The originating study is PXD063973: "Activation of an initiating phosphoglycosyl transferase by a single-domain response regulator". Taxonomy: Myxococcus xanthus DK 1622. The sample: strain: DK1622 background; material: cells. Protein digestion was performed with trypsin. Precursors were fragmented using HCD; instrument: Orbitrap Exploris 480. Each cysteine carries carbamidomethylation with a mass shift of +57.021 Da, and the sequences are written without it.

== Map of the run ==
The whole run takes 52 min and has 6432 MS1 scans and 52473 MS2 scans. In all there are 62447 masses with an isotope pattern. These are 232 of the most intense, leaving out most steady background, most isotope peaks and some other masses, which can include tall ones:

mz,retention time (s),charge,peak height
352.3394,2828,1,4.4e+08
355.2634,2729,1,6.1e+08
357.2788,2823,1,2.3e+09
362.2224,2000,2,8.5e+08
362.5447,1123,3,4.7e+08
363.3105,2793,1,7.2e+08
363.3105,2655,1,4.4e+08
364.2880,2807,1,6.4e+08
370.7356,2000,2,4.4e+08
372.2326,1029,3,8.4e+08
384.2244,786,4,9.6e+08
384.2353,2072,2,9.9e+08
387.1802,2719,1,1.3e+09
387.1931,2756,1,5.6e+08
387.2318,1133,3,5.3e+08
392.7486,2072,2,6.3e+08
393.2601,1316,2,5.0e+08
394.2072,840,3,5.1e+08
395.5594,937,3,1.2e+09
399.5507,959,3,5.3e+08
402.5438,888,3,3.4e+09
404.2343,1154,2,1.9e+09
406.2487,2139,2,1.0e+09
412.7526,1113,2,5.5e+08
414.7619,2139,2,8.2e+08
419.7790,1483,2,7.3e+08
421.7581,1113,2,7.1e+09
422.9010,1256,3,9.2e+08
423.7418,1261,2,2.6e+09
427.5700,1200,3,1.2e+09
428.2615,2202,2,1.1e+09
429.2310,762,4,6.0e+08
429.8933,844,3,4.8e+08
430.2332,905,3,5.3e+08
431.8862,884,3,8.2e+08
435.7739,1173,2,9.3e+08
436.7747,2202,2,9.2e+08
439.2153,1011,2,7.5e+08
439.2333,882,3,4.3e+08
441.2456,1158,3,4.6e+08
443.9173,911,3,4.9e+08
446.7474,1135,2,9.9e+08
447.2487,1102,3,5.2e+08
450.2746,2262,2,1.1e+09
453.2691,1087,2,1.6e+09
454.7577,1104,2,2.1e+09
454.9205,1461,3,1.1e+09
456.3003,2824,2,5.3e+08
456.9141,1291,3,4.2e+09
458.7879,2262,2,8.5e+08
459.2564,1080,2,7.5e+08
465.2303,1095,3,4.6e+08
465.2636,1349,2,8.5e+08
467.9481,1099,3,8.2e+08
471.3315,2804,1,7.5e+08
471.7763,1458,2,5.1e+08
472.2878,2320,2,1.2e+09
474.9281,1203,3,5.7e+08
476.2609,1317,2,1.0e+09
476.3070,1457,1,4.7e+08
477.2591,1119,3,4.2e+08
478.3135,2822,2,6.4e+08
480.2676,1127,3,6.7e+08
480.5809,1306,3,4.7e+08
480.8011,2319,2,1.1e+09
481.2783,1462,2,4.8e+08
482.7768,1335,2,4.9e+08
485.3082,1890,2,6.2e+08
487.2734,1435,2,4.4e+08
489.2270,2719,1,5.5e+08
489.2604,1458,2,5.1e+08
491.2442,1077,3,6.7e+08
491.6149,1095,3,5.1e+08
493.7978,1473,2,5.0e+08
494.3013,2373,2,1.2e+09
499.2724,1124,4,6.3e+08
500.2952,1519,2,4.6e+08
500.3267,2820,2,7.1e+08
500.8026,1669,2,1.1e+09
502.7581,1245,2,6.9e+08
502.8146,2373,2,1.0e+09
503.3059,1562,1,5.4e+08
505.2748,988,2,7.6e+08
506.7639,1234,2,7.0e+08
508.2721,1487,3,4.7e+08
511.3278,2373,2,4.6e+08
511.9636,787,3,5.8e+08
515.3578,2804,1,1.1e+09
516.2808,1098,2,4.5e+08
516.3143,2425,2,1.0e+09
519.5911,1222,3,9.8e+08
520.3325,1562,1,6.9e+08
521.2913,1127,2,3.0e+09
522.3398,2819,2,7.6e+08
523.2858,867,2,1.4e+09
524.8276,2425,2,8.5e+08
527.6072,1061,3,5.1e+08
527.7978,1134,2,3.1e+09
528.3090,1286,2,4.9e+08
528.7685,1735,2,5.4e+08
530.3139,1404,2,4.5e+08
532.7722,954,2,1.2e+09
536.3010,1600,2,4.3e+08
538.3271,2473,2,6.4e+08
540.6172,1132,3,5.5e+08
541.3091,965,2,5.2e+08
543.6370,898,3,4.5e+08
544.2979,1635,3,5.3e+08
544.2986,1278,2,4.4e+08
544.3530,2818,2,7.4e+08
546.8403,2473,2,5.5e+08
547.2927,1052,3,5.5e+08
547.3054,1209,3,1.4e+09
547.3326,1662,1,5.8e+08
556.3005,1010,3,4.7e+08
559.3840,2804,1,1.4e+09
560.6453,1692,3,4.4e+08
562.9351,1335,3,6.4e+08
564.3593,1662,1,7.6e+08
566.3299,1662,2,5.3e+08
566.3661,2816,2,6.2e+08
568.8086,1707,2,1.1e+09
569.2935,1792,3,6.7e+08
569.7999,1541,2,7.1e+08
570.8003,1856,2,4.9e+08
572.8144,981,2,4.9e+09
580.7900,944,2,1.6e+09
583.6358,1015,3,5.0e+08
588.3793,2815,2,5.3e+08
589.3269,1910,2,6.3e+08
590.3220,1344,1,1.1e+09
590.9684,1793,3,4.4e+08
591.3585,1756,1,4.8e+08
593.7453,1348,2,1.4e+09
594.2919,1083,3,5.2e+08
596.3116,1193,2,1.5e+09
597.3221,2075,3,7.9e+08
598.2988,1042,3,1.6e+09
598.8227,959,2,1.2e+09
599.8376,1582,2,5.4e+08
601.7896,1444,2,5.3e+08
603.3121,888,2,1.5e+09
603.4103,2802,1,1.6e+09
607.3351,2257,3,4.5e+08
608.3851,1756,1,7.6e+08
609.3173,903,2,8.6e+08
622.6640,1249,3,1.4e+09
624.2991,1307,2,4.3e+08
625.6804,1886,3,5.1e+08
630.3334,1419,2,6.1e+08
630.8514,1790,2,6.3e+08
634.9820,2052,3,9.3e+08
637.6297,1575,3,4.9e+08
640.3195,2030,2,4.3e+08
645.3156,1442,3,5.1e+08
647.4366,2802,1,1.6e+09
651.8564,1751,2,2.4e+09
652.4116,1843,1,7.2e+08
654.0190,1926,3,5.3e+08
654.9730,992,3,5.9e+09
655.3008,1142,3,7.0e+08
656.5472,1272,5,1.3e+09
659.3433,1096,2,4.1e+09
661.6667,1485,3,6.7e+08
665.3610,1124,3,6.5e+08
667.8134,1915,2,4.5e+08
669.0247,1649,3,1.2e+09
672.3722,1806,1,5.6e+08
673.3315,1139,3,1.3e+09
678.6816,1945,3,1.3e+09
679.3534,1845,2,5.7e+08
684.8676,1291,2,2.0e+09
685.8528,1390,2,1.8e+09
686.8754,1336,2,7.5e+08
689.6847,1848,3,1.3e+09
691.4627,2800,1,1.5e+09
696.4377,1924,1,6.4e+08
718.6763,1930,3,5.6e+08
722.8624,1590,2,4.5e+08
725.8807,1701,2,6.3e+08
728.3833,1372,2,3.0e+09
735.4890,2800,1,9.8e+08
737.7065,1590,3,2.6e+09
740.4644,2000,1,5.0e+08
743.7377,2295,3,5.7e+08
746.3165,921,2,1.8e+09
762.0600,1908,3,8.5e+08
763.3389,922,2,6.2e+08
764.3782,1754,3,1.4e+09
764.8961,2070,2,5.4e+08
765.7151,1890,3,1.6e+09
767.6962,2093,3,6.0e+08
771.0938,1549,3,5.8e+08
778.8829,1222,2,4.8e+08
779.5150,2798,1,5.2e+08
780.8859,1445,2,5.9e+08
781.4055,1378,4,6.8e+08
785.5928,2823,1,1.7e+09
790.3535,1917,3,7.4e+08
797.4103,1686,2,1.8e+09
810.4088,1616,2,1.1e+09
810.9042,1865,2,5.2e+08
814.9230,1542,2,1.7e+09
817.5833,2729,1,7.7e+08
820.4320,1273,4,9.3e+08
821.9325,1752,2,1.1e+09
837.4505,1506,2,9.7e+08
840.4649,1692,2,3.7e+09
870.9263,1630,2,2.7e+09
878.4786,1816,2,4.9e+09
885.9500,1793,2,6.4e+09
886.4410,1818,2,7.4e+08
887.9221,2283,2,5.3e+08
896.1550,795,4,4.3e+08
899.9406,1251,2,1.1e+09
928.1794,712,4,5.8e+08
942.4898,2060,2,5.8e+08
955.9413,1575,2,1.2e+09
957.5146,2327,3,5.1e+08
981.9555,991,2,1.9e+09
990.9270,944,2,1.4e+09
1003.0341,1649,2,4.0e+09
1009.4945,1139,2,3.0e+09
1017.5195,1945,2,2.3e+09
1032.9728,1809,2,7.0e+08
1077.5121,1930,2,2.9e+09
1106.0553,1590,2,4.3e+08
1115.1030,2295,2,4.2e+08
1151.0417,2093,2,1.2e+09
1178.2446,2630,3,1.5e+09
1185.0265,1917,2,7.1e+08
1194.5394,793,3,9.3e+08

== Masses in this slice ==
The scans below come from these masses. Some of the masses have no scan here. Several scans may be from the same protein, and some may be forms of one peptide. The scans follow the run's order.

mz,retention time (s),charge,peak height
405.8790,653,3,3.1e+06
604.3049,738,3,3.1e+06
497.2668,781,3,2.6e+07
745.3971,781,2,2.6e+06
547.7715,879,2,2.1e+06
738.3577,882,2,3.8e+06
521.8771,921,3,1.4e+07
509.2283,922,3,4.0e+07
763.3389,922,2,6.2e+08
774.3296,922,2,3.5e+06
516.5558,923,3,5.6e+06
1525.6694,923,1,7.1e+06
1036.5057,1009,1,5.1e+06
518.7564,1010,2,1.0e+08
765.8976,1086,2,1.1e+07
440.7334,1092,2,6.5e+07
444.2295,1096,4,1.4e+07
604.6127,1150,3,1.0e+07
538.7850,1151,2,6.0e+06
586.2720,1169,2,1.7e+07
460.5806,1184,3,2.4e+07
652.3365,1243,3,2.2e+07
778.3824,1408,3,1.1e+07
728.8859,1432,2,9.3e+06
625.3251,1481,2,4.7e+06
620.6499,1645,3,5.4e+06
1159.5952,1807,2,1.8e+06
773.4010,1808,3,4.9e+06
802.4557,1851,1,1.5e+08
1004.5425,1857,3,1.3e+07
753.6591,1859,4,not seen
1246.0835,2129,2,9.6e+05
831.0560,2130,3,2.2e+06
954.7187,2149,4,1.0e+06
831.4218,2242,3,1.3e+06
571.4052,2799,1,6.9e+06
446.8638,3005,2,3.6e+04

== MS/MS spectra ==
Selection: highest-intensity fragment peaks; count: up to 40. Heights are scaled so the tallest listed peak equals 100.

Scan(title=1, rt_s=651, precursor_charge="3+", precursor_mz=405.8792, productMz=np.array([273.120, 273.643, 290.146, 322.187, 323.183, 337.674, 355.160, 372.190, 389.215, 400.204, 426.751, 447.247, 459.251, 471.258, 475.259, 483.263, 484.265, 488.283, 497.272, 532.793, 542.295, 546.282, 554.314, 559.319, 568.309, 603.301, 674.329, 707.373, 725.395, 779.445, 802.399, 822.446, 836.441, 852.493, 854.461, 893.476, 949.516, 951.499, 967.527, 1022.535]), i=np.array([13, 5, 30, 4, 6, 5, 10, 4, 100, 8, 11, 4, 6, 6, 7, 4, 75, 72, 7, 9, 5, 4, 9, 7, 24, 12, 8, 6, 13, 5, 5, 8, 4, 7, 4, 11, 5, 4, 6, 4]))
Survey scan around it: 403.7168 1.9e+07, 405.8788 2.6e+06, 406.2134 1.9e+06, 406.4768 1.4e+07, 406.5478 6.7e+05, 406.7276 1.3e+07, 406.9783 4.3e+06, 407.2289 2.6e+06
Labelled peaks: y4^2 at 273.643, y2 at 322.187, y6^2 at 337.674, parent-17^3 at 400.204, y3 at 459.251, b5 at 471.258, b6 at 542.295, y4 at 546.282, y5 at 603.301, y6 at 674.329, y8 at 802.399
Candidate: KGDLGAAGSHFR [probable]
Protein: FHA domain/tetratricopeptide repeat protein (MXAN_2520, Q1D9D4)
Looks chimeric with: LENKKPAADPAVVDR (4+), giving y2 at 290.146, y3 at 389.215, y4 at 488.283, y5 at 559.319, b8 at 852.493, b9 at 967.527

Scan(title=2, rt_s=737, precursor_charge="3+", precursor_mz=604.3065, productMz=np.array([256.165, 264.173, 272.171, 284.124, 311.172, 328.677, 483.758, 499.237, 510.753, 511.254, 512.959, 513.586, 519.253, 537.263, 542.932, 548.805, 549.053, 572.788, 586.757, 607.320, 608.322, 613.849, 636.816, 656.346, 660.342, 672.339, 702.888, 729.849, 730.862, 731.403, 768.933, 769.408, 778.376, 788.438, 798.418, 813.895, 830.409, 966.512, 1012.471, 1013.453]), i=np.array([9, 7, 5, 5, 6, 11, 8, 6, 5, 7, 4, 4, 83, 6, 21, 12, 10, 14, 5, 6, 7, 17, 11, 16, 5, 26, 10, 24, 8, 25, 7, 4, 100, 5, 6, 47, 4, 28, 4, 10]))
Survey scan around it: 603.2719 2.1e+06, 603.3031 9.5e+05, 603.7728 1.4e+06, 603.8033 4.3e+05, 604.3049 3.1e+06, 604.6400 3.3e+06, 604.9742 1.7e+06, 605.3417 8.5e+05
Labelled peaks: b3 at 256.165, APD internal at 284.124, y15^3 at 519.253, y16^3 at 542.932, y11^2 at 572.788, y12^2 at 636.816, y13^2 at 672.339, y14^2 at 729.849, y15^2 at 778.376, y16^2 at 813.895
Candidate: ALAPDAQASRPAAETGER [probable]
Protein: Membrane protein (MXAN_0900, Q1DDW2)

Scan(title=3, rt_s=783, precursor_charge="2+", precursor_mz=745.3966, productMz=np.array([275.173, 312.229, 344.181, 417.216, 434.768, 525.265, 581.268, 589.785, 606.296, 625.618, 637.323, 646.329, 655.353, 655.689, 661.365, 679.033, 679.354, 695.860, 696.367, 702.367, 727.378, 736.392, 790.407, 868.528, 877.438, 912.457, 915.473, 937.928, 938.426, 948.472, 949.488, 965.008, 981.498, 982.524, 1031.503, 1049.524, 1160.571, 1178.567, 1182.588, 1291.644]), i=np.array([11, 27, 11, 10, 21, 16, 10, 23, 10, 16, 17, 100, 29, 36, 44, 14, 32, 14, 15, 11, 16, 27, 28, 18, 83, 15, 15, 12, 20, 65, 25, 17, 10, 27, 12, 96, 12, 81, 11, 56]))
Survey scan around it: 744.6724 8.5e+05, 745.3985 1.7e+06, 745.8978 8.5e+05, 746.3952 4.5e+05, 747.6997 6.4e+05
Labelled peaks: b3 at 312.229, IET internal at 344.181, y10^2 at 525.265, y11-17^2 at 581.268, y11^2 at 589.785, y12-18^2 at 637.323, y12^2 at 646.329, y6 at 661.365, y13^2 at 695.860, y13^2+i at 696.367, parent-18^2 at 736.392, y7 at 790.407, y8 at 877.438, y9 at 948.472, y10 at 1049.524, y11 at 1178.567, y12 at 1291.644
Candidate: VVIETASEGSDVKR [secure]
Protein: FHA domain/tetratricopeptide repeat protein (MXAN_2520, Q1D9D4)

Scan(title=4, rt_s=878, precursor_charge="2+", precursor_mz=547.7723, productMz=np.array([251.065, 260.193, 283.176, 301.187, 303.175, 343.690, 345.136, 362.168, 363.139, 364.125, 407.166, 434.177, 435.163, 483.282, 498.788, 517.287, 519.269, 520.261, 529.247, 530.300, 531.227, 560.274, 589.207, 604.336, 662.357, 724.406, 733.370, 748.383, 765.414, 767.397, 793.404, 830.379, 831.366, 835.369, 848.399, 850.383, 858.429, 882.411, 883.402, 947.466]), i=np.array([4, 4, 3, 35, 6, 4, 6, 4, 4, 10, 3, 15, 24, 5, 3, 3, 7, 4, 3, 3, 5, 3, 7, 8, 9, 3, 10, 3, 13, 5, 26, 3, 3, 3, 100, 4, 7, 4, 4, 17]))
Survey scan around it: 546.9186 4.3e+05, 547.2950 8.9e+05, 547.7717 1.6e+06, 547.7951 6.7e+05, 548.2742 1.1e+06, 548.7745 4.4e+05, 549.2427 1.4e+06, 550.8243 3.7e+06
Labelled peaks: y2 at 260.193, b3 at 362.168, y5 at 604.336, y6 at 733.370, y7-18 at 830.379, y7-17 at 831.366, y7 at 848.399, y8 at 947.466
Candidate: FVDESEQIK [secure]
Protein: FHA domain/tetratricopeptide repeat protein (MXAN_2520, Q1D9D4)

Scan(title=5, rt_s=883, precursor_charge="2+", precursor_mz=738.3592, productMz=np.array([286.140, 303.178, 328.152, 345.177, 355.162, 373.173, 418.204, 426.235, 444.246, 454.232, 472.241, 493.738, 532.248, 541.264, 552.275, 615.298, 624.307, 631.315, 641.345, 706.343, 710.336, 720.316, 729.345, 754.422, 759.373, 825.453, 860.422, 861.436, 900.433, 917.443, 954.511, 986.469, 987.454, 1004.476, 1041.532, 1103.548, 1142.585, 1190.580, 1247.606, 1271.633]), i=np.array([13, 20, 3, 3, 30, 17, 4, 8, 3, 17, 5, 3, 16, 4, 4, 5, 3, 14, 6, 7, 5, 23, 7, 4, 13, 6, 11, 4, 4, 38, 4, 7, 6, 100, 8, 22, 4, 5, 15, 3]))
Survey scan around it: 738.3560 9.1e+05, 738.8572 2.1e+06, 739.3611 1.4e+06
Labelled peaks: b3 at 286.140, y2 at 303.178, a4 at 345.177, b4-18 at 355.162, b4 at 373.173, y3 at 418.204, a5 at 444.246, b5-18 at 454.232, b5 at 472.241, y9-18^2 at 493.738, y4 at 532.248, b6-18 at 541.264, y10^2 at 552.275, y12-18^2 at 615.298, y12^2 at 624.307, y5 at 631.315, parent-18^2 at 729.345, y6 at 759.373, y7 at 860.422, y8 at 917.443, y9-18 at 986.469, y9-17 at 987.454, y9 at 1004.476, y10 at 1103.548, y11 at 1190.580, y12 at 1247.606
Candidate: DLGSVSGTQVNDQR [secure]
Protein: FHA domain/tetratricopeptide repeat protein (MXAN_2520, Q1D9D4)

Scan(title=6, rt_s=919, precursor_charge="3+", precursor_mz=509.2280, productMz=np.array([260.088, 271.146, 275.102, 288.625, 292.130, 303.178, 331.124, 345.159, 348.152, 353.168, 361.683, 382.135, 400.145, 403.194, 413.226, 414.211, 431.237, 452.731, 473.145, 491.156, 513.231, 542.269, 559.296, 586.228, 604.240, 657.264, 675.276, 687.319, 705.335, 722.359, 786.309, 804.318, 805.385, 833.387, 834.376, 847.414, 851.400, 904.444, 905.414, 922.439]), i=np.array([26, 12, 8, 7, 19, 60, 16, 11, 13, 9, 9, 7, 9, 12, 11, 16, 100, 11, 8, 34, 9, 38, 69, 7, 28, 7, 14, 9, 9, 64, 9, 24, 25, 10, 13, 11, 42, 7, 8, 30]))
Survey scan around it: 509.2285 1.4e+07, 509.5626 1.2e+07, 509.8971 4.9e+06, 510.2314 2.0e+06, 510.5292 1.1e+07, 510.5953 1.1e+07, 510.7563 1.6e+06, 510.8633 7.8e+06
Labelled peaks: b3 at 260.088, YQ internal at 292.130, y3 at 303.178, b4 at 331.124, ACI internal at 345.159, y6-17^2 at 353.168, y6^2 at 361.683, y4-18 at 413.226, y4-17 at 414.211, y4 at 431.237, b5-18 at 473.145, b5 at 491.156, y5-17 at 542.269, y5 at 559.296, b6-18 at 586.228, b6 at 604.240, b7-18 at 657.264, b7 at 675.276, y6-17 at 705.335, y6 at 722.359, b8-18 at 786.309, b8 at 804.318, y7-18 at 833.387, y7-17 at 834.376, y7 at 851.400, y8-17 at 905.414, y8 at 922.439
Candidate: SGDACIAEYQQAGR [secure]
Protein: Bifunctional ligase/repressor BirA (birA, P06709, Escherichia coli), a common contaminant

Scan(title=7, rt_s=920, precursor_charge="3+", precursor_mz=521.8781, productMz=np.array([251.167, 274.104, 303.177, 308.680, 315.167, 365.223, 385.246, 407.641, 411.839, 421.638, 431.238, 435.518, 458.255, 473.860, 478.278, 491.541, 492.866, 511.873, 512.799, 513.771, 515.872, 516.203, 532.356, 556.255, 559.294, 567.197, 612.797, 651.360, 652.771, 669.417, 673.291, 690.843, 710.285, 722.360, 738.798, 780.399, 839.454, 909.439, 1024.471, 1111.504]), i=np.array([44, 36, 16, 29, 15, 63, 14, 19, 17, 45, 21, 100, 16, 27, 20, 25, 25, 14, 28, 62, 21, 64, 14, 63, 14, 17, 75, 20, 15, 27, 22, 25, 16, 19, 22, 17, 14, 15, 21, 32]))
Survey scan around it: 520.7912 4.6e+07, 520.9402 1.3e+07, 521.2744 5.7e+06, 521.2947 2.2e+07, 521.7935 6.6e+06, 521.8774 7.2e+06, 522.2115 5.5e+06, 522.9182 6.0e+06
Against scan 6, this peptide measures about 37.95 Da heavier. Shared peaks include that scan's y3, y4, y5 and y6.
Labelled peaks: y3 at 303.177, y4 at 431.238, y11^3 at 435.518, y12^3 at 473.860, y13^3 at 492.866, parent-18^3 at 515.872, parent-17^3 at 516.203, y5 at 559.294, y11^2 at 652.771, y12^2 at 710.285, y6 at 722.360, y13^2 at 738.798
Candidate: SGDACIAEYQQAGR + a calcium ion in place of two protons (+37.947 Da) (site open) [favoured]
Protein: Bifunctional ligase/repressor BirA (birA, P06709, Escherichia coli), a common contaminant, if the peptide is right

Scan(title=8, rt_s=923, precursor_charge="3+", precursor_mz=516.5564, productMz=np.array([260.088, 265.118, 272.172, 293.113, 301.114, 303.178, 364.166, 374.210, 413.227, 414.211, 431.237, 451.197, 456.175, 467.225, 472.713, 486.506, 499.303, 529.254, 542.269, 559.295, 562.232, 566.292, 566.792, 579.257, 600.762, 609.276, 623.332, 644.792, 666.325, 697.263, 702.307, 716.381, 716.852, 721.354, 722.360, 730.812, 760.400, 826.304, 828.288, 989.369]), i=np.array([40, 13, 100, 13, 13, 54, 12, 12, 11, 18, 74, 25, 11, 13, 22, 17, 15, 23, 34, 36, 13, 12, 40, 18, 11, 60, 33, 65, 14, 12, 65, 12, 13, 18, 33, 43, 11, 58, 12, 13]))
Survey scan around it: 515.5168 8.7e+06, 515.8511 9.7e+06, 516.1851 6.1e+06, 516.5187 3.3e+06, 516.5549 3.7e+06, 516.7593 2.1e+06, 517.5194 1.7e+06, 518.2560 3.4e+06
Compared with scan 6, this peptide measures about 21.99 Da heavier. Recurring here: that scan's b3, y3, y4, y5 and y6. Shifted by that mass: that scan's b8 to 826.304.
Labelled peaks: b3 at 260.088, y3 at 303.178, y4-18 at 413.227, y4-17 at 414.211, y4 at 431.237, y8^2 at 472.713, y9^2 at 529.254, y5-17 at 542.269, y5 at 559.295, y10-17^2 at 600.762, y10^2 at 609.276, y11^2 at 644.792, y12^2 at 702.307, y6 at 722.360, y13^2 at 730.812, b8 at 826.304, b9 at 989.369
Candidate: SGDACIAEYQQAGR with a sodium ion in place of a proton (+21.982 Da); the site is not settled [probable]
Protein: Bifunctional ligase/repressor BirA (birA, P06709, Escherichia coli), a common contaminant

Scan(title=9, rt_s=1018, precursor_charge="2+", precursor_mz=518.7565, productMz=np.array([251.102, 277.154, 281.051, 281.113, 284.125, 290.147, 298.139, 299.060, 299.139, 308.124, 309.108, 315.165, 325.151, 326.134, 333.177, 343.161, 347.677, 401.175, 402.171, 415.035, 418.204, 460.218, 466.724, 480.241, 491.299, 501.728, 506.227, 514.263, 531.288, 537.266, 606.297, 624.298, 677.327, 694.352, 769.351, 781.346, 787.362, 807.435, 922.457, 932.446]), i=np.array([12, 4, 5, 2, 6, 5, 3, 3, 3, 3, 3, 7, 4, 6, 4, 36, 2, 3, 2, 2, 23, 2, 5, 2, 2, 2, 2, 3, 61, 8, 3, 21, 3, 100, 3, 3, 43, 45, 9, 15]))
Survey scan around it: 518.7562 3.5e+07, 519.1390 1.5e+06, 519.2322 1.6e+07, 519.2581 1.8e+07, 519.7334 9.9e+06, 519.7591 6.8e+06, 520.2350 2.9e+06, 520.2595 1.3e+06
Labelled peaks: LY internal at 277.154, y2 at 290.147, a3 at 315.165, b3-18 at 325.151, b3-17 at 326.134, b3 at 343.161, y5^2 at 347.677, y3-17 at 401.175, y3 at 418.204, b4 at 506.227, y4-17 at 514.263, y4 at 531.288, y5-17 at 677.327, y5 at 694.352, y6 at 807.435, y7 at 922.457
Candidate: NDLYLQDR [secure]
Protein: Bifunctional ligase/repressor BirA (birA, P06709, Escherichia coli), a common contaminant

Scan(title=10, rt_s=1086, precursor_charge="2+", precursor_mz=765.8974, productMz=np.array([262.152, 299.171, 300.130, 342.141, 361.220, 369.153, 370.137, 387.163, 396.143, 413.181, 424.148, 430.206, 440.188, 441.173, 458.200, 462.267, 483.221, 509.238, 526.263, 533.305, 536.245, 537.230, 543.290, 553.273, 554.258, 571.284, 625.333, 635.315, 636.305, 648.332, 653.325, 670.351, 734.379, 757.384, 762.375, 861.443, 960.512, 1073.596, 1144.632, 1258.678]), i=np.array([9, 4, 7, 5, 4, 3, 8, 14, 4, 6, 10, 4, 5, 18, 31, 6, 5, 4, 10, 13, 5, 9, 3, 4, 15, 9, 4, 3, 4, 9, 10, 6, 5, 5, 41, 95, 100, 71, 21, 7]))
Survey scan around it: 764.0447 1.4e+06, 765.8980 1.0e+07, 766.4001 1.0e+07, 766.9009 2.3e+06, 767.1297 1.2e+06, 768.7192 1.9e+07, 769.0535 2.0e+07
Labelled peaks: y2 at 262.152, NAL internal at 299.171, NNA internal at 300.130, y3 at 361.220, b4-18 at 369.153, b4-17 at 370.137, b4 at 387.163, a5 at 430.206, b5-18 at 440.188, b5-17 at 441.173, b5 at 458.200, y4 at 462.267, y5 at 533.305, a6 at 543.290, b6-18 at 553.273, b6-17 at 554.258, b6 at 571.284, y6 at 648.332, b7-17 at 653.325, b7 at 670.351, parent-17^2 at 757.384, y7 at 762.375, y8 at 861.443, y9 at 960.512, y10 at 1073.596, y11 at 1144.632, y12 at 1258.678
Candidate: ASNNALVVNDATVSR [secure]
Protein: FHA domain-containing protein (MXAN_0883, Q1DDX9)

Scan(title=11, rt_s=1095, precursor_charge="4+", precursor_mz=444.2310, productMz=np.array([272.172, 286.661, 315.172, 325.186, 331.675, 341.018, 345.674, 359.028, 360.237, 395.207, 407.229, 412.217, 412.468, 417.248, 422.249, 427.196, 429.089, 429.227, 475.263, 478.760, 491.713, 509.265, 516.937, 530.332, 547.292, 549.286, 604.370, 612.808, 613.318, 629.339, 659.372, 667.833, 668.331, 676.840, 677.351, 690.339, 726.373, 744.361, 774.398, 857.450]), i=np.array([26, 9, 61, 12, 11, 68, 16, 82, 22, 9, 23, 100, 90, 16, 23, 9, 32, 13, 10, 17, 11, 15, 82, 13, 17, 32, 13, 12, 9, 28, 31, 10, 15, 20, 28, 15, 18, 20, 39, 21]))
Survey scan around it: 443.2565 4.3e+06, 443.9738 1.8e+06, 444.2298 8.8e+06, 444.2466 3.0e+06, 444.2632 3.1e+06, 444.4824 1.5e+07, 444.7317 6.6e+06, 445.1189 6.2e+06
Labelled peaks: y5^2 at 286.661, y6^2 at 315.172, PVQ internal at 325.186, y3 at 360.237, y15^4 at 412.217, y15^4+i at 412.468, y8^2 at 429.227, y4 at 475.263, y9^2 at 478.760, y14^3 at 516.937, y10^2 at 547.292, y15^3 at 549.286, y11^2 at 612.808, y6 at 629.339, y12-18^2 at 667.833, y12-17^2 at 668.331, y12^2 at 676.840, PPVQMH internal at 690.339, y13^2 at 726.373, y7 at 744.361, y8 at 857.450
Candidate: AGPPVQMHVLDGPDKGR [secure]
Protein: FHA domain/tetratricopeptide repeat protein (MXAN_2520, Q1D9D4)

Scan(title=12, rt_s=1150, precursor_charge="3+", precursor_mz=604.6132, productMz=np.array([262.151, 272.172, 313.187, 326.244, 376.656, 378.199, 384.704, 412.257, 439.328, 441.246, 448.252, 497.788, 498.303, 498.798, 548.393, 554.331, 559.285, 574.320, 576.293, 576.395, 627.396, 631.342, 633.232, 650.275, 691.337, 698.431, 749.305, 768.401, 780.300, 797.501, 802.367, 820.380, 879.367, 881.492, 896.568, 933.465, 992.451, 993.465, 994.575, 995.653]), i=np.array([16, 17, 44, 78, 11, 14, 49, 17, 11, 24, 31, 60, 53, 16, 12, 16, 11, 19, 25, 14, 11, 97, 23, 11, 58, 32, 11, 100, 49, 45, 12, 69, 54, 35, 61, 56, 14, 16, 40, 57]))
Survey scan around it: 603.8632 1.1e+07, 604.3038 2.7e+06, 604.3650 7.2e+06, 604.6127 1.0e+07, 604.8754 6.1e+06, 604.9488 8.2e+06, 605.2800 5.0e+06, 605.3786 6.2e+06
Labelled peaks: y2 at 262.151, y4 at 448.252, y5-17 at 559.285, b5 at 633.232, y6 at 691.337, b6 at 780.300, y7-18 at 802.367, y7 at 820.380, b7 at 879.367, y8 at 933.465, b8 at 992.451
Candidate: NKDCDFVLEDQSVSR [secure]
Protein: FHA domain/tetratricopeptide repeat protein (MXAN_2520, Q1D9D4)
Looks chimeric with: VILLHGPVGSSK (2+), giving b3 at 326.244, y4 at 378.199, b4 at 439.328, y6 at 574.320, y7 at 631.342, y8 at 768.401, y10 at 994.575

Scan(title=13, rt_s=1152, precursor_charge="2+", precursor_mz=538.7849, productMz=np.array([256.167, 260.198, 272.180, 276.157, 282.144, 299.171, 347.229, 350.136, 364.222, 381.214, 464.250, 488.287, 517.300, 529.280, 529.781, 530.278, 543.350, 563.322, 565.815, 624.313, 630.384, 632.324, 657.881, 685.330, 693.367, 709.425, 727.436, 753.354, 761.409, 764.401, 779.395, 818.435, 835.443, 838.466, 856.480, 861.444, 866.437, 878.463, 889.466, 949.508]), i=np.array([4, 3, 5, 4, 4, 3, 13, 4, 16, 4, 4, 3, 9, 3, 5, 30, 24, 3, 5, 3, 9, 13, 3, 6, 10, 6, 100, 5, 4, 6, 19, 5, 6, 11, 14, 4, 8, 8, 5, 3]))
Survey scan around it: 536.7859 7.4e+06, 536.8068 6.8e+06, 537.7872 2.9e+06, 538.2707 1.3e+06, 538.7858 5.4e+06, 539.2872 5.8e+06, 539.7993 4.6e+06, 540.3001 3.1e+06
Labelled peaks: y2 at 260.198, y5^2 at 272.180, PSP internal at 282.144, y3 at 347.229, b3 at 350.136, y7^2 at 364.222, PSPV internal at 381.214, parent-18^2 at 529.781, parent-17^2 at 530.278, y5 at 543.350, y6 at 630.384, y7-18 at 709.425, y7 at 727.436, y8-18 at 838.466, y8 at 856.480
Candidate: GYEPSPVSLK [secure]
Protein: EfeO-type cupredoxin-like domain-containing protein (MXAN_5794, Q1D092)

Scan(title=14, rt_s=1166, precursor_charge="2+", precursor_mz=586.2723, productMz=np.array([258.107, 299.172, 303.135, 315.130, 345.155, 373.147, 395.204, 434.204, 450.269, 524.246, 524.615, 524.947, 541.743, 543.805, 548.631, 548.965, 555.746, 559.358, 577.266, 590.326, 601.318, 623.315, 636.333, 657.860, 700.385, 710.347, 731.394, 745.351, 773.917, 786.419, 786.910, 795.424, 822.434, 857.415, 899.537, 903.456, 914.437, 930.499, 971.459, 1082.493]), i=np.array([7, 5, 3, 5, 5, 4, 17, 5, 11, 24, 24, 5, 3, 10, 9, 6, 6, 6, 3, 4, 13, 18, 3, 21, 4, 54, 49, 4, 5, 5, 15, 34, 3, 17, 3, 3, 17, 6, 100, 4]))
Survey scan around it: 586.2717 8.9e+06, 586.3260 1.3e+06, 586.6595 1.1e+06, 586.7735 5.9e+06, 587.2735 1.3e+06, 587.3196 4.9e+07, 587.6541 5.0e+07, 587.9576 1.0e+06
Labelled peaks: b3-18 at 373.147, parent-18^2 at 577.266, y6 at 710.347
Candidate: FNEATNANYK [uncertain]
Protein: FHA domain/tetratricopeptide repeat protein (MXAN_2520, Q1D9D4), if the peptide is right

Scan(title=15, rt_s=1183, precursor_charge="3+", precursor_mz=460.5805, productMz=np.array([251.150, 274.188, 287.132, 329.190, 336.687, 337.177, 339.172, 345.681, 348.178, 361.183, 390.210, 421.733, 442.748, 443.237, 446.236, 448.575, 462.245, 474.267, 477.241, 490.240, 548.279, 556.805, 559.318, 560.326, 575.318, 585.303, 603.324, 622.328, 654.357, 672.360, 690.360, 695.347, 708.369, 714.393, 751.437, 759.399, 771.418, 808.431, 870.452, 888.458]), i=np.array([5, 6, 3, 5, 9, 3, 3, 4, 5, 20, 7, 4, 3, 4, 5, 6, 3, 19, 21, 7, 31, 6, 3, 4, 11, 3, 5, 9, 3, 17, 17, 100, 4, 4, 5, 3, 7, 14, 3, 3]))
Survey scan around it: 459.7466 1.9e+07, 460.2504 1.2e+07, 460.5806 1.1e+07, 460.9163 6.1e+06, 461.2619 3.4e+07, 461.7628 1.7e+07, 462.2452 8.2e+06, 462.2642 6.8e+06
Labelled peaks: y6^2 at 336.687, b6-18^2 at 345.681, y3 at 361.183, y4 at 474.267, b4-18 at 490.240, y5 at 575.318, b5-18 at 603.324, y6-18 at 654.357, b6-18 at 690.360, b6 at 708.369, y7 at 759.399, b8-18 at 888.458
Candidate: EQLHLSPTLEGR [probable]
Protein: FHA domain-containing protein (MXAN_0883, Q1DDX9)
Looks chimeric with: ILFASGSAR (2+), giving y4 at 390.210, y5 at 477.241, y6 at 548.279, y7 at 695.347, y8 at 808.431

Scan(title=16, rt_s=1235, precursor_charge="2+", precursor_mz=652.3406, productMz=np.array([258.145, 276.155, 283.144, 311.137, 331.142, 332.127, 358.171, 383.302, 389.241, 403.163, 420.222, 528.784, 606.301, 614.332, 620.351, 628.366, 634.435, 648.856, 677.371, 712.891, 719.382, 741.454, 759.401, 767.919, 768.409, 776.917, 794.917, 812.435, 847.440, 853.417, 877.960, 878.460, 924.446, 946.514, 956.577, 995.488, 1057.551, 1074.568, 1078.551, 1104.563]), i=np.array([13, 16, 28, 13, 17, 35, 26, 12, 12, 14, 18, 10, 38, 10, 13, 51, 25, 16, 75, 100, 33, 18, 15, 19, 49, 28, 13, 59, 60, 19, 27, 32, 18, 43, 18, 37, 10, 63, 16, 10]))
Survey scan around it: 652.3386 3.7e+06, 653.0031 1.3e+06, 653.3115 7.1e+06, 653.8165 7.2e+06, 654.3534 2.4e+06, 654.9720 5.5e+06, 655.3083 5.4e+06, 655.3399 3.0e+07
Labelled peaks: b3 at 358.171, y4 at 420.222, y9-18^2 at 528.784, y5 at 606.301, y6 at 719.382, y7 at 847.440, y8 at 946.514, y9-17 at 1057.551, y9 at 1074.568
Candidate: TQQVQIWSASR [secure]
Protein: Recombination-associated protein RdgC (MXAN_3131, Q1D7N9)
Looks chimeric with: AEMAQAGGPDASKLPAALEK (3+), giving y2 at 276.155, b3 at 332.127, y3 at 389.241, b4 at 403.163, y6 at 628.366, y7 at 741.454, y9 at 956.577

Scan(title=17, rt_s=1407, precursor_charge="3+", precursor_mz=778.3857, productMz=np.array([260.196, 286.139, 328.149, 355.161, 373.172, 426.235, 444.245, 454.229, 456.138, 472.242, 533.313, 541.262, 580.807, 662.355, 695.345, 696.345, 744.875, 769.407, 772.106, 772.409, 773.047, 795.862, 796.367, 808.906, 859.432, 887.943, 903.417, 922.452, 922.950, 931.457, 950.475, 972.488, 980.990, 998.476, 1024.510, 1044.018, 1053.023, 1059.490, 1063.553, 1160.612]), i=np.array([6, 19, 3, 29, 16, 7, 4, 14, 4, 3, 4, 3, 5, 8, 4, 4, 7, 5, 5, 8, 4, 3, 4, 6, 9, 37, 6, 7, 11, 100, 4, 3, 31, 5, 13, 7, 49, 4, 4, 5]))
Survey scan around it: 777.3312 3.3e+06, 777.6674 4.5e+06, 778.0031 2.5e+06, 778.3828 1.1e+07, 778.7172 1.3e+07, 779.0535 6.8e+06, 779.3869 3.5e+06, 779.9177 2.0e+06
Compared with scan 5, the neutral mass is about 857.43 Da heavier. Recurring here: scan 5's b3, b4 and b5. Shifted by that mass, divided by the ion's charge: scan 5's y2 to 1160.612 (y9 here), y10^2 to 980.990 (y17^2 here), y12^2 to 1053.023 (y19^2 here).
Labelled peaks: y2 at 260.196, b3 at 286.139, b4-18 at 355.161, b4 at 373.172, a5 at 444.245, b5-18 at 454.229, b5 at 472.242, y4 at 533.313, b6-18 at 541.262, y9^2 at 580.807, y5 at 662.355, y11^2 at 695.345, y12^2 at 744.875, y13^2 at 808.906, y14^2 at 859.432, y15^2 at 887.943, y16-18^2 at 922.452, y16-17^2 at 922.950, y16^2 at 931.457, y17-17^2 at 972.488, y17^2 at 980.990, y18^2 at 1024.510, y19-18^2 at 1044.018, y19^2 at 1053.023, y9 at 1160.612
Candidate: DLGSVSGTQVNDQRVDECLLK [secure]
Protein: FHA domain/tetratricopeptide repeat protein (MXAN_2520, Q1D9D4)

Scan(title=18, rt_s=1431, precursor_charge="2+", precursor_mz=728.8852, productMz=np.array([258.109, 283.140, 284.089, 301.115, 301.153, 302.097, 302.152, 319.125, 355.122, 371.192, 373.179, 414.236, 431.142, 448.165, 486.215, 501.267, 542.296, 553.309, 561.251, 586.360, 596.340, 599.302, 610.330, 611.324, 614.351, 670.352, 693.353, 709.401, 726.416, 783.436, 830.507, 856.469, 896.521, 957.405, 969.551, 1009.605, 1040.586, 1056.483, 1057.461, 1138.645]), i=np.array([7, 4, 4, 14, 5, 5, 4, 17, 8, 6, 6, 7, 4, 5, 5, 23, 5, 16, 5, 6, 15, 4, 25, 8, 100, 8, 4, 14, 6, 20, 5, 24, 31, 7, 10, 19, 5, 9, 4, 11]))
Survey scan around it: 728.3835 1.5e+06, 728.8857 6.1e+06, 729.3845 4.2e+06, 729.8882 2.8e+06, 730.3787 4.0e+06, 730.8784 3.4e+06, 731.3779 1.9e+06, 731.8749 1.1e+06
Labelled peaks: y3-18 at 301.115, y3-17 at 302.097, y3 at 319.125, LEQ internal at 371.192, b4 at 414.236, y4-17 at 431.142, y4 at 448.165, b5 at 542.296, y5 at 561.251, b7 at 670.352, b8 at 783.436, b9 at 896.521, b10 at 1009.605, b11 at 1138.645
Candidate: GIDKQGALLLEQDG [secure]
Protein: Bifunctional ligase/repressor BirA (birA, P06709, Escherichia coli), a common contaminant

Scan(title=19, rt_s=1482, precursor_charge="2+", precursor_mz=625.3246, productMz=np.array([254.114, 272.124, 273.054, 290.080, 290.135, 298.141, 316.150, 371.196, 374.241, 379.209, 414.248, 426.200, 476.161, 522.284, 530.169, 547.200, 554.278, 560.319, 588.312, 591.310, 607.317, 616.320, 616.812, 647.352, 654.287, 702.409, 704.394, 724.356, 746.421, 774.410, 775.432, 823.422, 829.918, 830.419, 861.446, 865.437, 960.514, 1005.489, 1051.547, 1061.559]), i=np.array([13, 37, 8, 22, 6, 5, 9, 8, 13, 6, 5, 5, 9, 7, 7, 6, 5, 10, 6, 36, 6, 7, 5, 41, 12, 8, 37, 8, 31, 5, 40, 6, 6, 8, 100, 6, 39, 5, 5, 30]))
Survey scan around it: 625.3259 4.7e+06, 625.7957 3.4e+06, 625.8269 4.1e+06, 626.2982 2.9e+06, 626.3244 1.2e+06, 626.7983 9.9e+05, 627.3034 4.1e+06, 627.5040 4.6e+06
Labelled peaks: b3-18 at 272.124, b3 at 290.135, TVD-18 internal at 298.141, TVD internal at 316.150, b4-18 at 371.196, y3 at 374.241, y9-18^2 at 522.284, y4 at 560.319, parent-18^2 at 616.320, parent-17^2 at 616.812, y5 at 647.352, y6 at 746.421, y7 at 861.446, y8 at 960.514, y9 at 1061.559
Candidate: TSTVDVSWNLK [secure]
Protein: Recombination-associated protein RdgC (MXAN_3131, Q1D7N9)

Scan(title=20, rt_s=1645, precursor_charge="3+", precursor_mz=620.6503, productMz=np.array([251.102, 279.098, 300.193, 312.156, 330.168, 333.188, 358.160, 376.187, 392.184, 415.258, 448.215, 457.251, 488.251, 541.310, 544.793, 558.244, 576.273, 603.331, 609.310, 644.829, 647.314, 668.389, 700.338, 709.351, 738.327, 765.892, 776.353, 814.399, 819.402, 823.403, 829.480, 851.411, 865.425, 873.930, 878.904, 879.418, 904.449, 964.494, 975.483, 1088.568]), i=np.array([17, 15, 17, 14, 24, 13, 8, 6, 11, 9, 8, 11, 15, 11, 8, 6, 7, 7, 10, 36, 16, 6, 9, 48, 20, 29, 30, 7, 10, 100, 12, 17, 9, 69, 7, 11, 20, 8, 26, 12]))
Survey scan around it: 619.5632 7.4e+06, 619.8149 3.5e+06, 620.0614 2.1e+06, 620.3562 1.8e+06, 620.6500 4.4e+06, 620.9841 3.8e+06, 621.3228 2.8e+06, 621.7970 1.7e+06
Labelled peaks: b3-18 at 312.156, b3 at 330.168, y3 at 333.188, DLE internal at 358.160, y4 at 448.215, y9^2 at 488.251, y10^2 at 544.793, y5 at 576.273, y11^2 at 609.310, y12^2 at 644.829, y6 at 647.314, y13-18^2 at 700.338, y13^2 at 709.351, y14^2 at 765.892, y7 at 776.353, y15-18^2 at 814.399, y15^2 at 823.403, y16^2 at 873.930, y8 at 904.449, y9 at 975.483, y10 at 1088.568
Candidate: LTDLEAELAKEAQDASR [secure]
Protein: FHA domain/tetratricopeptide repeat protein (MXAN_2520, Q1D9D4)

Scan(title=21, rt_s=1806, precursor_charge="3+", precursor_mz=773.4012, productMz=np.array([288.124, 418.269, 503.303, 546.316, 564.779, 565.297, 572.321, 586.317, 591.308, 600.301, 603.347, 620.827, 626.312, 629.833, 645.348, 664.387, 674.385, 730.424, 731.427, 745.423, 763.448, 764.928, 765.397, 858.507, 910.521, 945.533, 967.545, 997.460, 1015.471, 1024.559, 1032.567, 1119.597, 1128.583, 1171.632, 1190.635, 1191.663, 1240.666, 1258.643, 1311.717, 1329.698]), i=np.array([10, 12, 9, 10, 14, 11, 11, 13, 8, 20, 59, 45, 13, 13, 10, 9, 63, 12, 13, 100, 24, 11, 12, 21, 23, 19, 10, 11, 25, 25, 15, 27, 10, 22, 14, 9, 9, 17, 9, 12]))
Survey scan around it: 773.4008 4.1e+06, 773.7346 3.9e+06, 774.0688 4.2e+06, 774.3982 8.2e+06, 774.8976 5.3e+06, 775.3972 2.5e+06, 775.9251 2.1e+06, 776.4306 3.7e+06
Labelled peaks: y4 at 418.269, y5 at 546.316, y6-17 at 586.317, y6 at 603.347, b7-17 at 626.312, y7 at 674.385, y8 at 745.423, y9 at 858.507, y10 at 945.533, b10-18 at 997.460, b10 at 1015.471, y11 at 1032.567, y12 at 1119.597, y13 at 1190.635
Candidate: GSLGNTIDEQLASSSLAAGQSALK [probable]
Protein: FHA domain/tetratricopeptide repeat protein (MXAN_2520, Q1D9D4)

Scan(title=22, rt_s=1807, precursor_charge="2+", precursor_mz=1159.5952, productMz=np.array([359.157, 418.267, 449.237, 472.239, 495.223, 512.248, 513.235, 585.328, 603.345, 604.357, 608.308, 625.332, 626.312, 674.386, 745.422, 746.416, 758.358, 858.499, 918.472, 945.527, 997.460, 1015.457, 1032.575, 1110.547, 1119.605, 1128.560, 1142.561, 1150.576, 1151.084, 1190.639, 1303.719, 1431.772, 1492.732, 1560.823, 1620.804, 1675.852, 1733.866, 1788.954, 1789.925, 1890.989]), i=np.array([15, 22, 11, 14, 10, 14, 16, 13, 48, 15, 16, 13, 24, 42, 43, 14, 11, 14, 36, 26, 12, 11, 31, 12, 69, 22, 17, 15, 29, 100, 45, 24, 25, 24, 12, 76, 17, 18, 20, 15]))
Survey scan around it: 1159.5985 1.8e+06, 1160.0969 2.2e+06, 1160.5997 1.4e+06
The same neutral mass as scan 21, at another charge and at about the same time. Recurring here: scan 21's y6, y7, y8, y9, y10, y11, y12 and y13.
Labelled peaks: y4 at 418.267, b6-18 at 512.248, b6-17 at 513.235, y6-18 at 585.328, y6 at 603.345, b7-18 at 625.332, b7-17 at 626.312, y7 at 674.386, y8 at 745.422, b8 at 758.358, y9 at 858.499, y10 at 945.527, b10-18 at 997.460, b10 at 1015.457, y11 at 1032.575, b11-18 at 1110.547, y12 at 1119.605, b11 at 1128.560, parent-18^2 at 1150.576, parent-17^2 at 1151.084, y13 at 1190.639, y14 at 1303.719, y15 at 1431.772, y16 at 1560.823, y17 at 1675.852, y18 at 1788.954
Candidate: GSLGNTIDEQLASSSLAAGQSALK [secure]
Protein: FHA domain/tetratricopeptide repeat protein (MXAN_2520, Q1D9D4)

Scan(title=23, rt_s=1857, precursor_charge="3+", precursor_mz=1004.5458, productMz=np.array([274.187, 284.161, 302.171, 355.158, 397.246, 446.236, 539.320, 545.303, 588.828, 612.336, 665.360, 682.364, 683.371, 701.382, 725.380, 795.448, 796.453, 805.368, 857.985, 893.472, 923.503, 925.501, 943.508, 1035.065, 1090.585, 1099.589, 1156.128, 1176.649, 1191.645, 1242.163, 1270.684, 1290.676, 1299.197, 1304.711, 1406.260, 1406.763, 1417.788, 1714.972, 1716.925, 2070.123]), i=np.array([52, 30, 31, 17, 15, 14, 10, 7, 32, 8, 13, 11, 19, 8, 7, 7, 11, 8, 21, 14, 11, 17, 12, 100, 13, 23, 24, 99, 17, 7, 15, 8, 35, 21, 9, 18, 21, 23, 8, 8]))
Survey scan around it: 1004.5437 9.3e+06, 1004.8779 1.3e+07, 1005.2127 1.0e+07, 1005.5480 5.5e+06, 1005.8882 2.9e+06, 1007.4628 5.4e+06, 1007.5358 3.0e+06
Labelled peaks: y2 at 274.187, b3-18 at 284.161, b3 at 302.171, b4-18 at 397.246, y4 at 446.236, PTVLQ internal at 539.320, y5 at 545.303, y11^2 at 588.828, b7-18 at 612.336, y6 at 682.364, b8-18 at 683.371, b8 at 701.382, y7 at 795.448, b9-18 at 796.453, y16^2 at 857.985, y8 at 923.503, b10-18 at 925.501, b10 at 943.508, y19^2 at 1035.065, y20-18^2 at 1090.585, y20^2 at 1099.589, y21^2 at 1156.128, y11 at 1176.649, y22^2 at 1191.645, y23^2 at 1242.163, y24^2 at 1270.684, y25-17^2 at 1290.676, y25^2 at 1299.197, y12 at 1304.711, y27^2 at 1406.260, y27^2+i at 1406.763, y13 at 1417.788, y16 at 1714.972
Candidate: TVTLGGTALEPEQPTVLQPGVQLHVGDVR [secure]
Protein: FHA domain-containing protein (MXAN_0883, Q1DDX9)

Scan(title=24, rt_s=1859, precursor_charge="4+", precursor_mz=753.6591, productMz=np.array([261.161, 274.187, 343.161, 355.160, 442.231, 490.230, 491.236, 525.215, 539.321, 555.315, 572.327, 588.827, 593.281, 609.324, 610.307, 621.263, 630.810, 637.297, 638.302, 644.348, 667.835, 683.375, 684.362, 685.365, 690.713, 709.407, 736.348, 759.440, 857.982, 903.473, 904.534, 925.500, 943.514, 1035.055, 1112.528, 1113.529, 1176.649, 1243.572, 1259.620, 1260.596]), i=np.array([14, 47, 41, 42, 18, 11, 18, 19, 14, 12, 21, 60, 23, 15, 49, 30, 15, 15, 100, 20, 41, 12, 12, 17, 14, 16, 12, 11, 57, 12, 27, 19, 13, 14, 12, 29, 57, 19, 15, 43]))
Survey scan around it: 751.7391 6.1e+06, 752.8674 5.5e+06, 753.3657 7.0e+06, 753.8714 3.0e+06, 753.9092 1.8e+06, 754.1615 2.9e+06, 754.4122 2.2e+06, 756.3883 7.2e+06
Same neutral mass as scan 23, at another charge and at about the same time. Recurring here: scan 23's b10, y2, y11, y11^2, y16^2 and y19^2.
Labelled peaks: y2 at 274.187, PEQ internal at 355.160, PTVLQ internal at 539.321, y16^3 at 572.327, y11^2 at 588.827, y12-17^2 at 644.348, b8-18 at 683.375, y13^2 at 709.407, y16^2 at 857.982, b10-18 at 925.500, b10 at 943.514, y19^2 at 1035.055, y11 at 1176.649
Candidate: TVTLGGTALEPEQPTVLQPGVQLHVGDVR [uncertain]
Protein: FHA domain-containing protein (MXAN_0883, Q1DDX9), if the peptide is right

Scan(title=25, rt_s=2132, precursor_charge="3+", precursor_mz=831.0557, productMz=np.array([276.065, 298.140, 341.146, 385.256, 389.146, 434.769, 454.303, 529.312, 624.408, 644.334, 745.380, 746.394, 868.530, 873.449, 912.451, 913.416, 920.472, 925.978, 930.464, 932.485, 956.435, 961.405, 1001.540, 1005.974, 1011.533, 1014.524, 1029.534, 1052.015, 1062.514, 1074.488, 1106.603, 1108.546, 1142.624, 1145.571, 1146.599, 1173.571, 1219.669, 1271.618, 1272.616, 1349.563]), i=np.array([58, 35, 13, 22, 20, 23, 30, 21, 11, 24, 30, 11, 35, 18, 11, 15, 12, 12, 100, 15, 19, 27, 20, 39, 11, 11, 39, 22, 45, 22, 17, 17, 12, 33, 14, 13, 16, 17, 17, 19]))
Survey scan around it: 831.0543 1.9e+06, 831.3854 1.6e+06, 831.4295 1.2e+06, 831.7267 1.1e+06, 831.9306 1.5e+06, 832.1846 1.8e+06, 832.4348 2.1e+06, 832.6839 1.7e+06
Labelled peaks: b2 at 276.065, PAGD internal at 341.146, y3 at 385.256, b3 at 389.146, y5 at 529.312, y6 at 644.334, y7 at 745.380, y8 at 873.449, y9-18 at 912.451, b9 at 913.416, y9 at 930.464, y10-18 at 1011.533, y10 at 1029.534, y20^2 at 1052.015, y21^2 at 1108.546, y11 at 1142.624, b12 at 1349.563
Candidate: DCLPAGDALCFELVGQTDGSPLR [secure]
Protein: FHA domain-containing protein (MXAN_0883, Q1DDX9)

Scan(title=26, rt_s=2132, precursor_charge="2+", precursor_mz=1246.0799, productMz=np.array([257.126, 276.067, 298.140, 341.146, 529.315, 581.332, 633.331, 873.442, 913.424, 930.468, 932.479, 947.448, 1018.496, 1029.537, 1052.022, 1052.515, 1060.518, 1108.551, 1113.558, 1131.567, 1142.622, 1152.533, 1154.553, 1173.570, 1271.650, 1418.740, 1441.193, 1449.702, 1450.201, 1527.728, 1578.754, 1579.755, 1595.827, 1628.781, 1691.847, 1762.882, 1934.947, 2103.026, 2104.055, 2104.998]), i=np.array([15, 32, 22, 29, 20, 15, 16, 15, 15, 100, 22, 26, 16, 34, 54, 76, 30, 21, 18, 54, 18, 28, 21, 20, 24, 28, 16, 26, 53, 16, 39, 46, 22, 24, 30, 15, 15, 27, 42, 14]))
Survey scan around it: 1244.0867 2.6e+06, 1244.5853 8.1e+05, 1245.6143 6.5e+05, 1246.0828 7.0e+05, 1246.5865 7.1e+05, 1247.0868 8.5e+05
The same neutral mass as scan 25, at another charge and at about the same time. Recurring here: that scan's b9, y5, y8, y9, y10, y11, y20^2 and y21^2.
Labelled peaks: b2 at 276.067, PAGD internal at 341.146, y5 at 529.315, y8 at 873.442, b9 at 913.424, y9 at 930.468, y10 at 1029.537, y20^2 at 1052.022, y20^2+i at 1052.515, y21^2 at 1108.551, y11 at 1142.622, y12 at 1271.650, y13 at 1418.740, y14 at 1578.754, y14+i at 1579.755, y15 at 1691.847, y16 at 1762.882, y18 at 1934.947, y20 at 2103.026
Candidate: DCLPAGDALCFELVGQTDGSPLR [secure]
Protein: FHA domain-containing protein (MXAN_0883, Q1DDX9)

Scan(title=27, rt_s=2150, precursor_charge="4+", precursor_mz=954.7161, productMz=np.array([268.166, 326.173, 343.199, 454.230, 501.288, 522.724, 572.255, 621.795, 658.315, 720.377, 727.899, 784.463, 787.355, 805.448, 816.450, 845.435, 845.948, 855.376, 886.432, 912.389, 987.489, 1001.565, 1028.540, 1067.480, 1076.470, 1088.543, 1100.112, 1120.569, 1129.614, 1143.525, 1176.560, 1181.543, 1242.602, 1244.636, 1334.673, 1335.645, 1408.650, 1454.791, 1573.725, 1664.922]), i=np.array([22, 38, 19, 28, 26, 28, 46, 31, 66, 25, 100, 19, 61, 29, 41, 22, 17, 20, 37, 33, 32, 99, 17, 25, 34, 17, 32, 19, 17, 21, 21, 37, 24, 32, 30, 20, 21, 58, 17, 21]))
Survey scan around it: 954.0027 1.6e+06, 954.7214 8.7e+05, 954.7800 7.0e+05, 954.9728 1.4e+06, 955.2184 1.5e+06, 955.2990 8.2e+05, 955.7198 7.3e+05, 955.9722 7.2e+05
Labelled peaks: PLD internal at 326.173, PLDQ internal at 454.230, y9^2 at 501.288, b9^2 at 522.724, b10^2 at 572.255, b11^2 at 621.795, y13^2 at 727.899, y7 at 805.448, b16^2 at 912.389, y9 at 1001.565, b19-18^2 at 1067.480, b19^2 at 1076.470, y10 at 1129.614, b10 at 1143.525, b21^2 at 1181.543, b11 at 1242.602, y11 at 1244.636, y13 at 1454.791, y15 at 1664.922
Candidate: KTDHTCATEVVMDGYDINTPLPLDQPVEIAFTPK [probable]
Protein: EfeO-type cupredoxin-like domain-containing protein (MXAN_5794, Q1D092)

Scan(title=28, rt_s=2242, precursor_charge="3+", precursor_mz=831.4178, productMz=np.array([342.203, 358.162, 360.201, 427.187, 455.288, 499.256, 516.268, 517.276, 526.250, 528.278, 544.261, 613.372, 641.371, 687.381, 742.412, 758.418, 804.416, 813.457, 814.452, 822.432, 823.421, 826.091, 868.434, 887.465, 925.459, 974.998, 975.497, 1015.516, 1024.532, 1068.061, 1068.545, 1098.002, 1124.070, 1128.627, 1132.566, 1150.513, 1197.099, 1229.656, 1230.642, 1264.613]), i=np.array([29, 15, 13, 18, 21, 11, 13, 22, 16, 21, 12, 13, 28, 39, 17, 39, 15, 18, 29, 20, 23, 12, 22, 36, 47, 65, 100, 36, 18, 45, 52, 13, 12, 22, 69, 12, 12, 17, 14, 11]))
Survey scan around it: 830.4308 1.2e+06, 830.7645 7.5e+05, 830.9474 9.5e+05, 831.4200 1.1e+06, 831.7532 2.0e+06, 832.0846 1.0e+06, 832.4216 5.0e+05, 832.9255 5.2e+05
Labelled peaks: none made
Candidate: unknown

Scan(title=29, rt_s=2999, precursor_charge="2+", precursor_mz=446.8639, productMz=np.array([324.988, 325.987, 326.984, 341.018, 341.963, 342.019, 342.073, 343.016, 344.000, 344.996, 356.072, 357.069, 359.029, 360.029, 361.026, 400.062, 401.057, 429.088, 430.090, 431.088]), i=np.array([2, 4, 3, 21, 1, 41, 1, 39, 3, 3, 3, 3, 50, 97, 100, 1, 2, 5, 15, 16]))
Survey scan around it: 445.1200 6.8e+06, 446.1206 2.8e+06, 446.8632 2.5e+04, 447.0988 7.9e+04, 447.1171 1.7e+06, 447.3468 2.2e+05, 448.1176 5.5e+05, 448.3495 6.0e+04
Labelled peaks: none made
Candidate: unidentified

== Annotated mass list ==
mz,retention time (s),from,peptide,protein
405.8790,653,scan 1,KGDLGAAGSHFR,FHA domain/tetratricopeptide repeat protein (Q1D9D4)
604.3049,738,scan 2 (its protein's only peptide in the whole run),ALAPDAQASRPAAETGER,Membrane protein (Q1DDW2) (rests on one peptide)
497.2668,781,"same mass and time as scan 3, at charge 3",VVIETASEGSDVKR,FHA domain/tetratricopeptide repeat protein (Q1D9D4)
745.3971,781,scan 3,VVIETASEGSDVKR,FHA domain/tetratricopeptide repeat protein (Q1D9D4)
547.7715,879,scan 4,FVDESEQIK,FHA domain/tetratricopeptide repeat protein (Q1D9D4)
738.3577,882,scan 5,DLGSVSGTQVNDQR,FHA domain/tetratricopeptide repeat protein (Q1D9D4)
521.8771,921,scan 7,"SGDACIAEYQQAGR plus a calcium ion in place of two protons (+37.947 Da), site not determined (uncertain)","birA of Escherichia coli, a contaminant, if the peptide is right"
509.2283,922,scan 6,SGDACIAEYQQAGR,"birA of Escherichia coli, a contaminant"
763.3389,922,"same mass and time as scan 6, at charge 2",SGDACIAEYQQAGR,"birA of Escherichia coli, a contaminant"
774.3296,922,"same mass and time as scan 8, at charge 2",SGDACIAEYQQAGR with a sodium ion in place of a proton (+21.982 Da) (unlocalised),"birA of Escherichia coli, a contaminant"
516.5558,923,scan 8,"SGDACIAEYQQAGR plus a sodium ion in place of a proton (+21.982 Da), site not determined","birA of Escherichia coli, a contaminant"
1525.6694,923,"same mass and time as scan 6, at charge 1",SGDACIAEYQQAGR,"birA of Escherichia coli, a contaminant"
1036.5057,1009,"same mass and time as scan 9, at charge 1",NDLYLQDR,"birA of Escherichia coli, a contaminant"
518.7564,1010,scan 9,NDLYLQDR,"birA of Escherichia coli, a contaminant"
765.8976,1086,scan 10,ASNNALVVNDATVSR,FHA domain-containing protein (Q1DDX9)
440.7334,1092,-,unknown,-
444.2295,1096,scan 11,AGPPVQMHVLDGPDKGR,FHA domain/tetratricopeptide repeat protein (Q1D9D4)
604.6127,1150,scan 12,NKDCDFVLEDQSVSR,FHA domain/tetratricopeptide repeat protein (Q1D9D4)
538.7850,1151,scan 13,GYEPSPVSLK,EfeO-type cupredoxin-like domain-containing protein (Q1D092)
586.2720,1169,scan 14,FNEATNANYK (uncertain),"FHA domain/tetratricopeptide repeat protein (Q1D9D4), if the peptide is right"
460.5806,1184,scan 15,EQLHLSPTLEGR,FHA domain-containing protein (Q1DDX9)
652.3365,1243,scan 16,TQQVQIWSASR,Recombination-associated protein RdgC (Q1D7N9)
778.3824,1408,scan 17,DLGSVSGTQVNDQRVDECLLK,FHA domain/tetratricopeptide repeat protein (Q1D9D4)
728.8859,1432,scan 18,GIDKQGALLLEQDG,"birA of Escherichia coli, a contaminant"
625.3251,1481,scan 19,TSTVDVSWNLK,Recombination-associated protein RdgC (Q1D7N9)
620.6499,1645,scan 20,LTDLEAELAKEAQDASR,FHA domain/tetratricopeptide repeat protein (Q1D9D4)
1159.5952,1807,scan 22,GSLGNTIDEQLASSSLAAGQSALK,FHA domain/tetratricopeptide repeat protein (Q1D9D4)
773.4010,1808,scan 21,GSLGNTIDEQLASSSLAAGQSALK,FHA domain/tetratricopeptide repeat protein (Q1D9D4)
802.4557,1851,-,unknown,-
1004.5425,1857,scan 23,TVTLGGTALEPEQPTVLQPGVQLHVGDVR,FHA domain-containing protein (Q1DDX9)
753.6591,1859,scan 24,TVTLGGTALEPEQPTVLQPGVQLHVGDVR (uncertain),"FHA domain-containing protein (Q1DDX9), if the peptide is right"
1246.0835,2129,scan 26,DCLPAGDALCFELVGQTDGSPLR,FHA domain-containing protein (Q1DDX9)
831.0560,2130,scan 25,DCLPAGDALCFELVGQTDGSPLR,FHA domain-containing protein (Q1DDX9)
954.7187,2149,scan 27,KTDHTCATEVVMDGYDINTPLPLDQPVEIAFTPK,EfeO-type cupredoxin-like domain-containing protein (Q1D092)
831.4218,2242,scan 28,unknown,-
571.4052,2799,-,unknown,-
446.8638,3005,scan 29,unknown,-

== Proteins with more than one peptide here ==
- Scans 1, 3, 4, 5, 11, 12, 17, 20, 21 and 22: 9 peptides of FHA domain/tetratricopeptide repeat protein (MXAN_2520, Q1D9D4). These scans cover residues 104-120, 134-148, 164-184, 198-206, 474-490, 598-633 and 680-693 of its 704 residues. Scan 14 may belong here too.
- Scans 6, 8, 9 and 18: 3 peptides of Bifunctional ligase/repressor BirA (birA, P06709, Escherichia coli), a common contaminant. These scans cover residues 103-116, 175-182 and 291-304 of its 321 residues. Scan 7 may belong here too.
- Scans 10, 15, 23, 25 and 26: 4 peptides of FHA domain-containing protein (MXAN_0883, Q1DDX9). These scans cover residues 113-135, 139-165 and 176-204 of its 232 residues. Scan 24 may belong here too.
- Scans 13 and 27: 2 peptides of EfeO-type cupredoxin-like domain-containing protein (MXAN_5794, Q1D092). These scans cover residues 60-69 and 81-114 of its 136 residues.
- Scans 16 and 19: 2 peptides of Recombination-associated protein RdgC (MXAN_3131, Q1D7N9). These scans cover residues 134-155 of its 214 residues.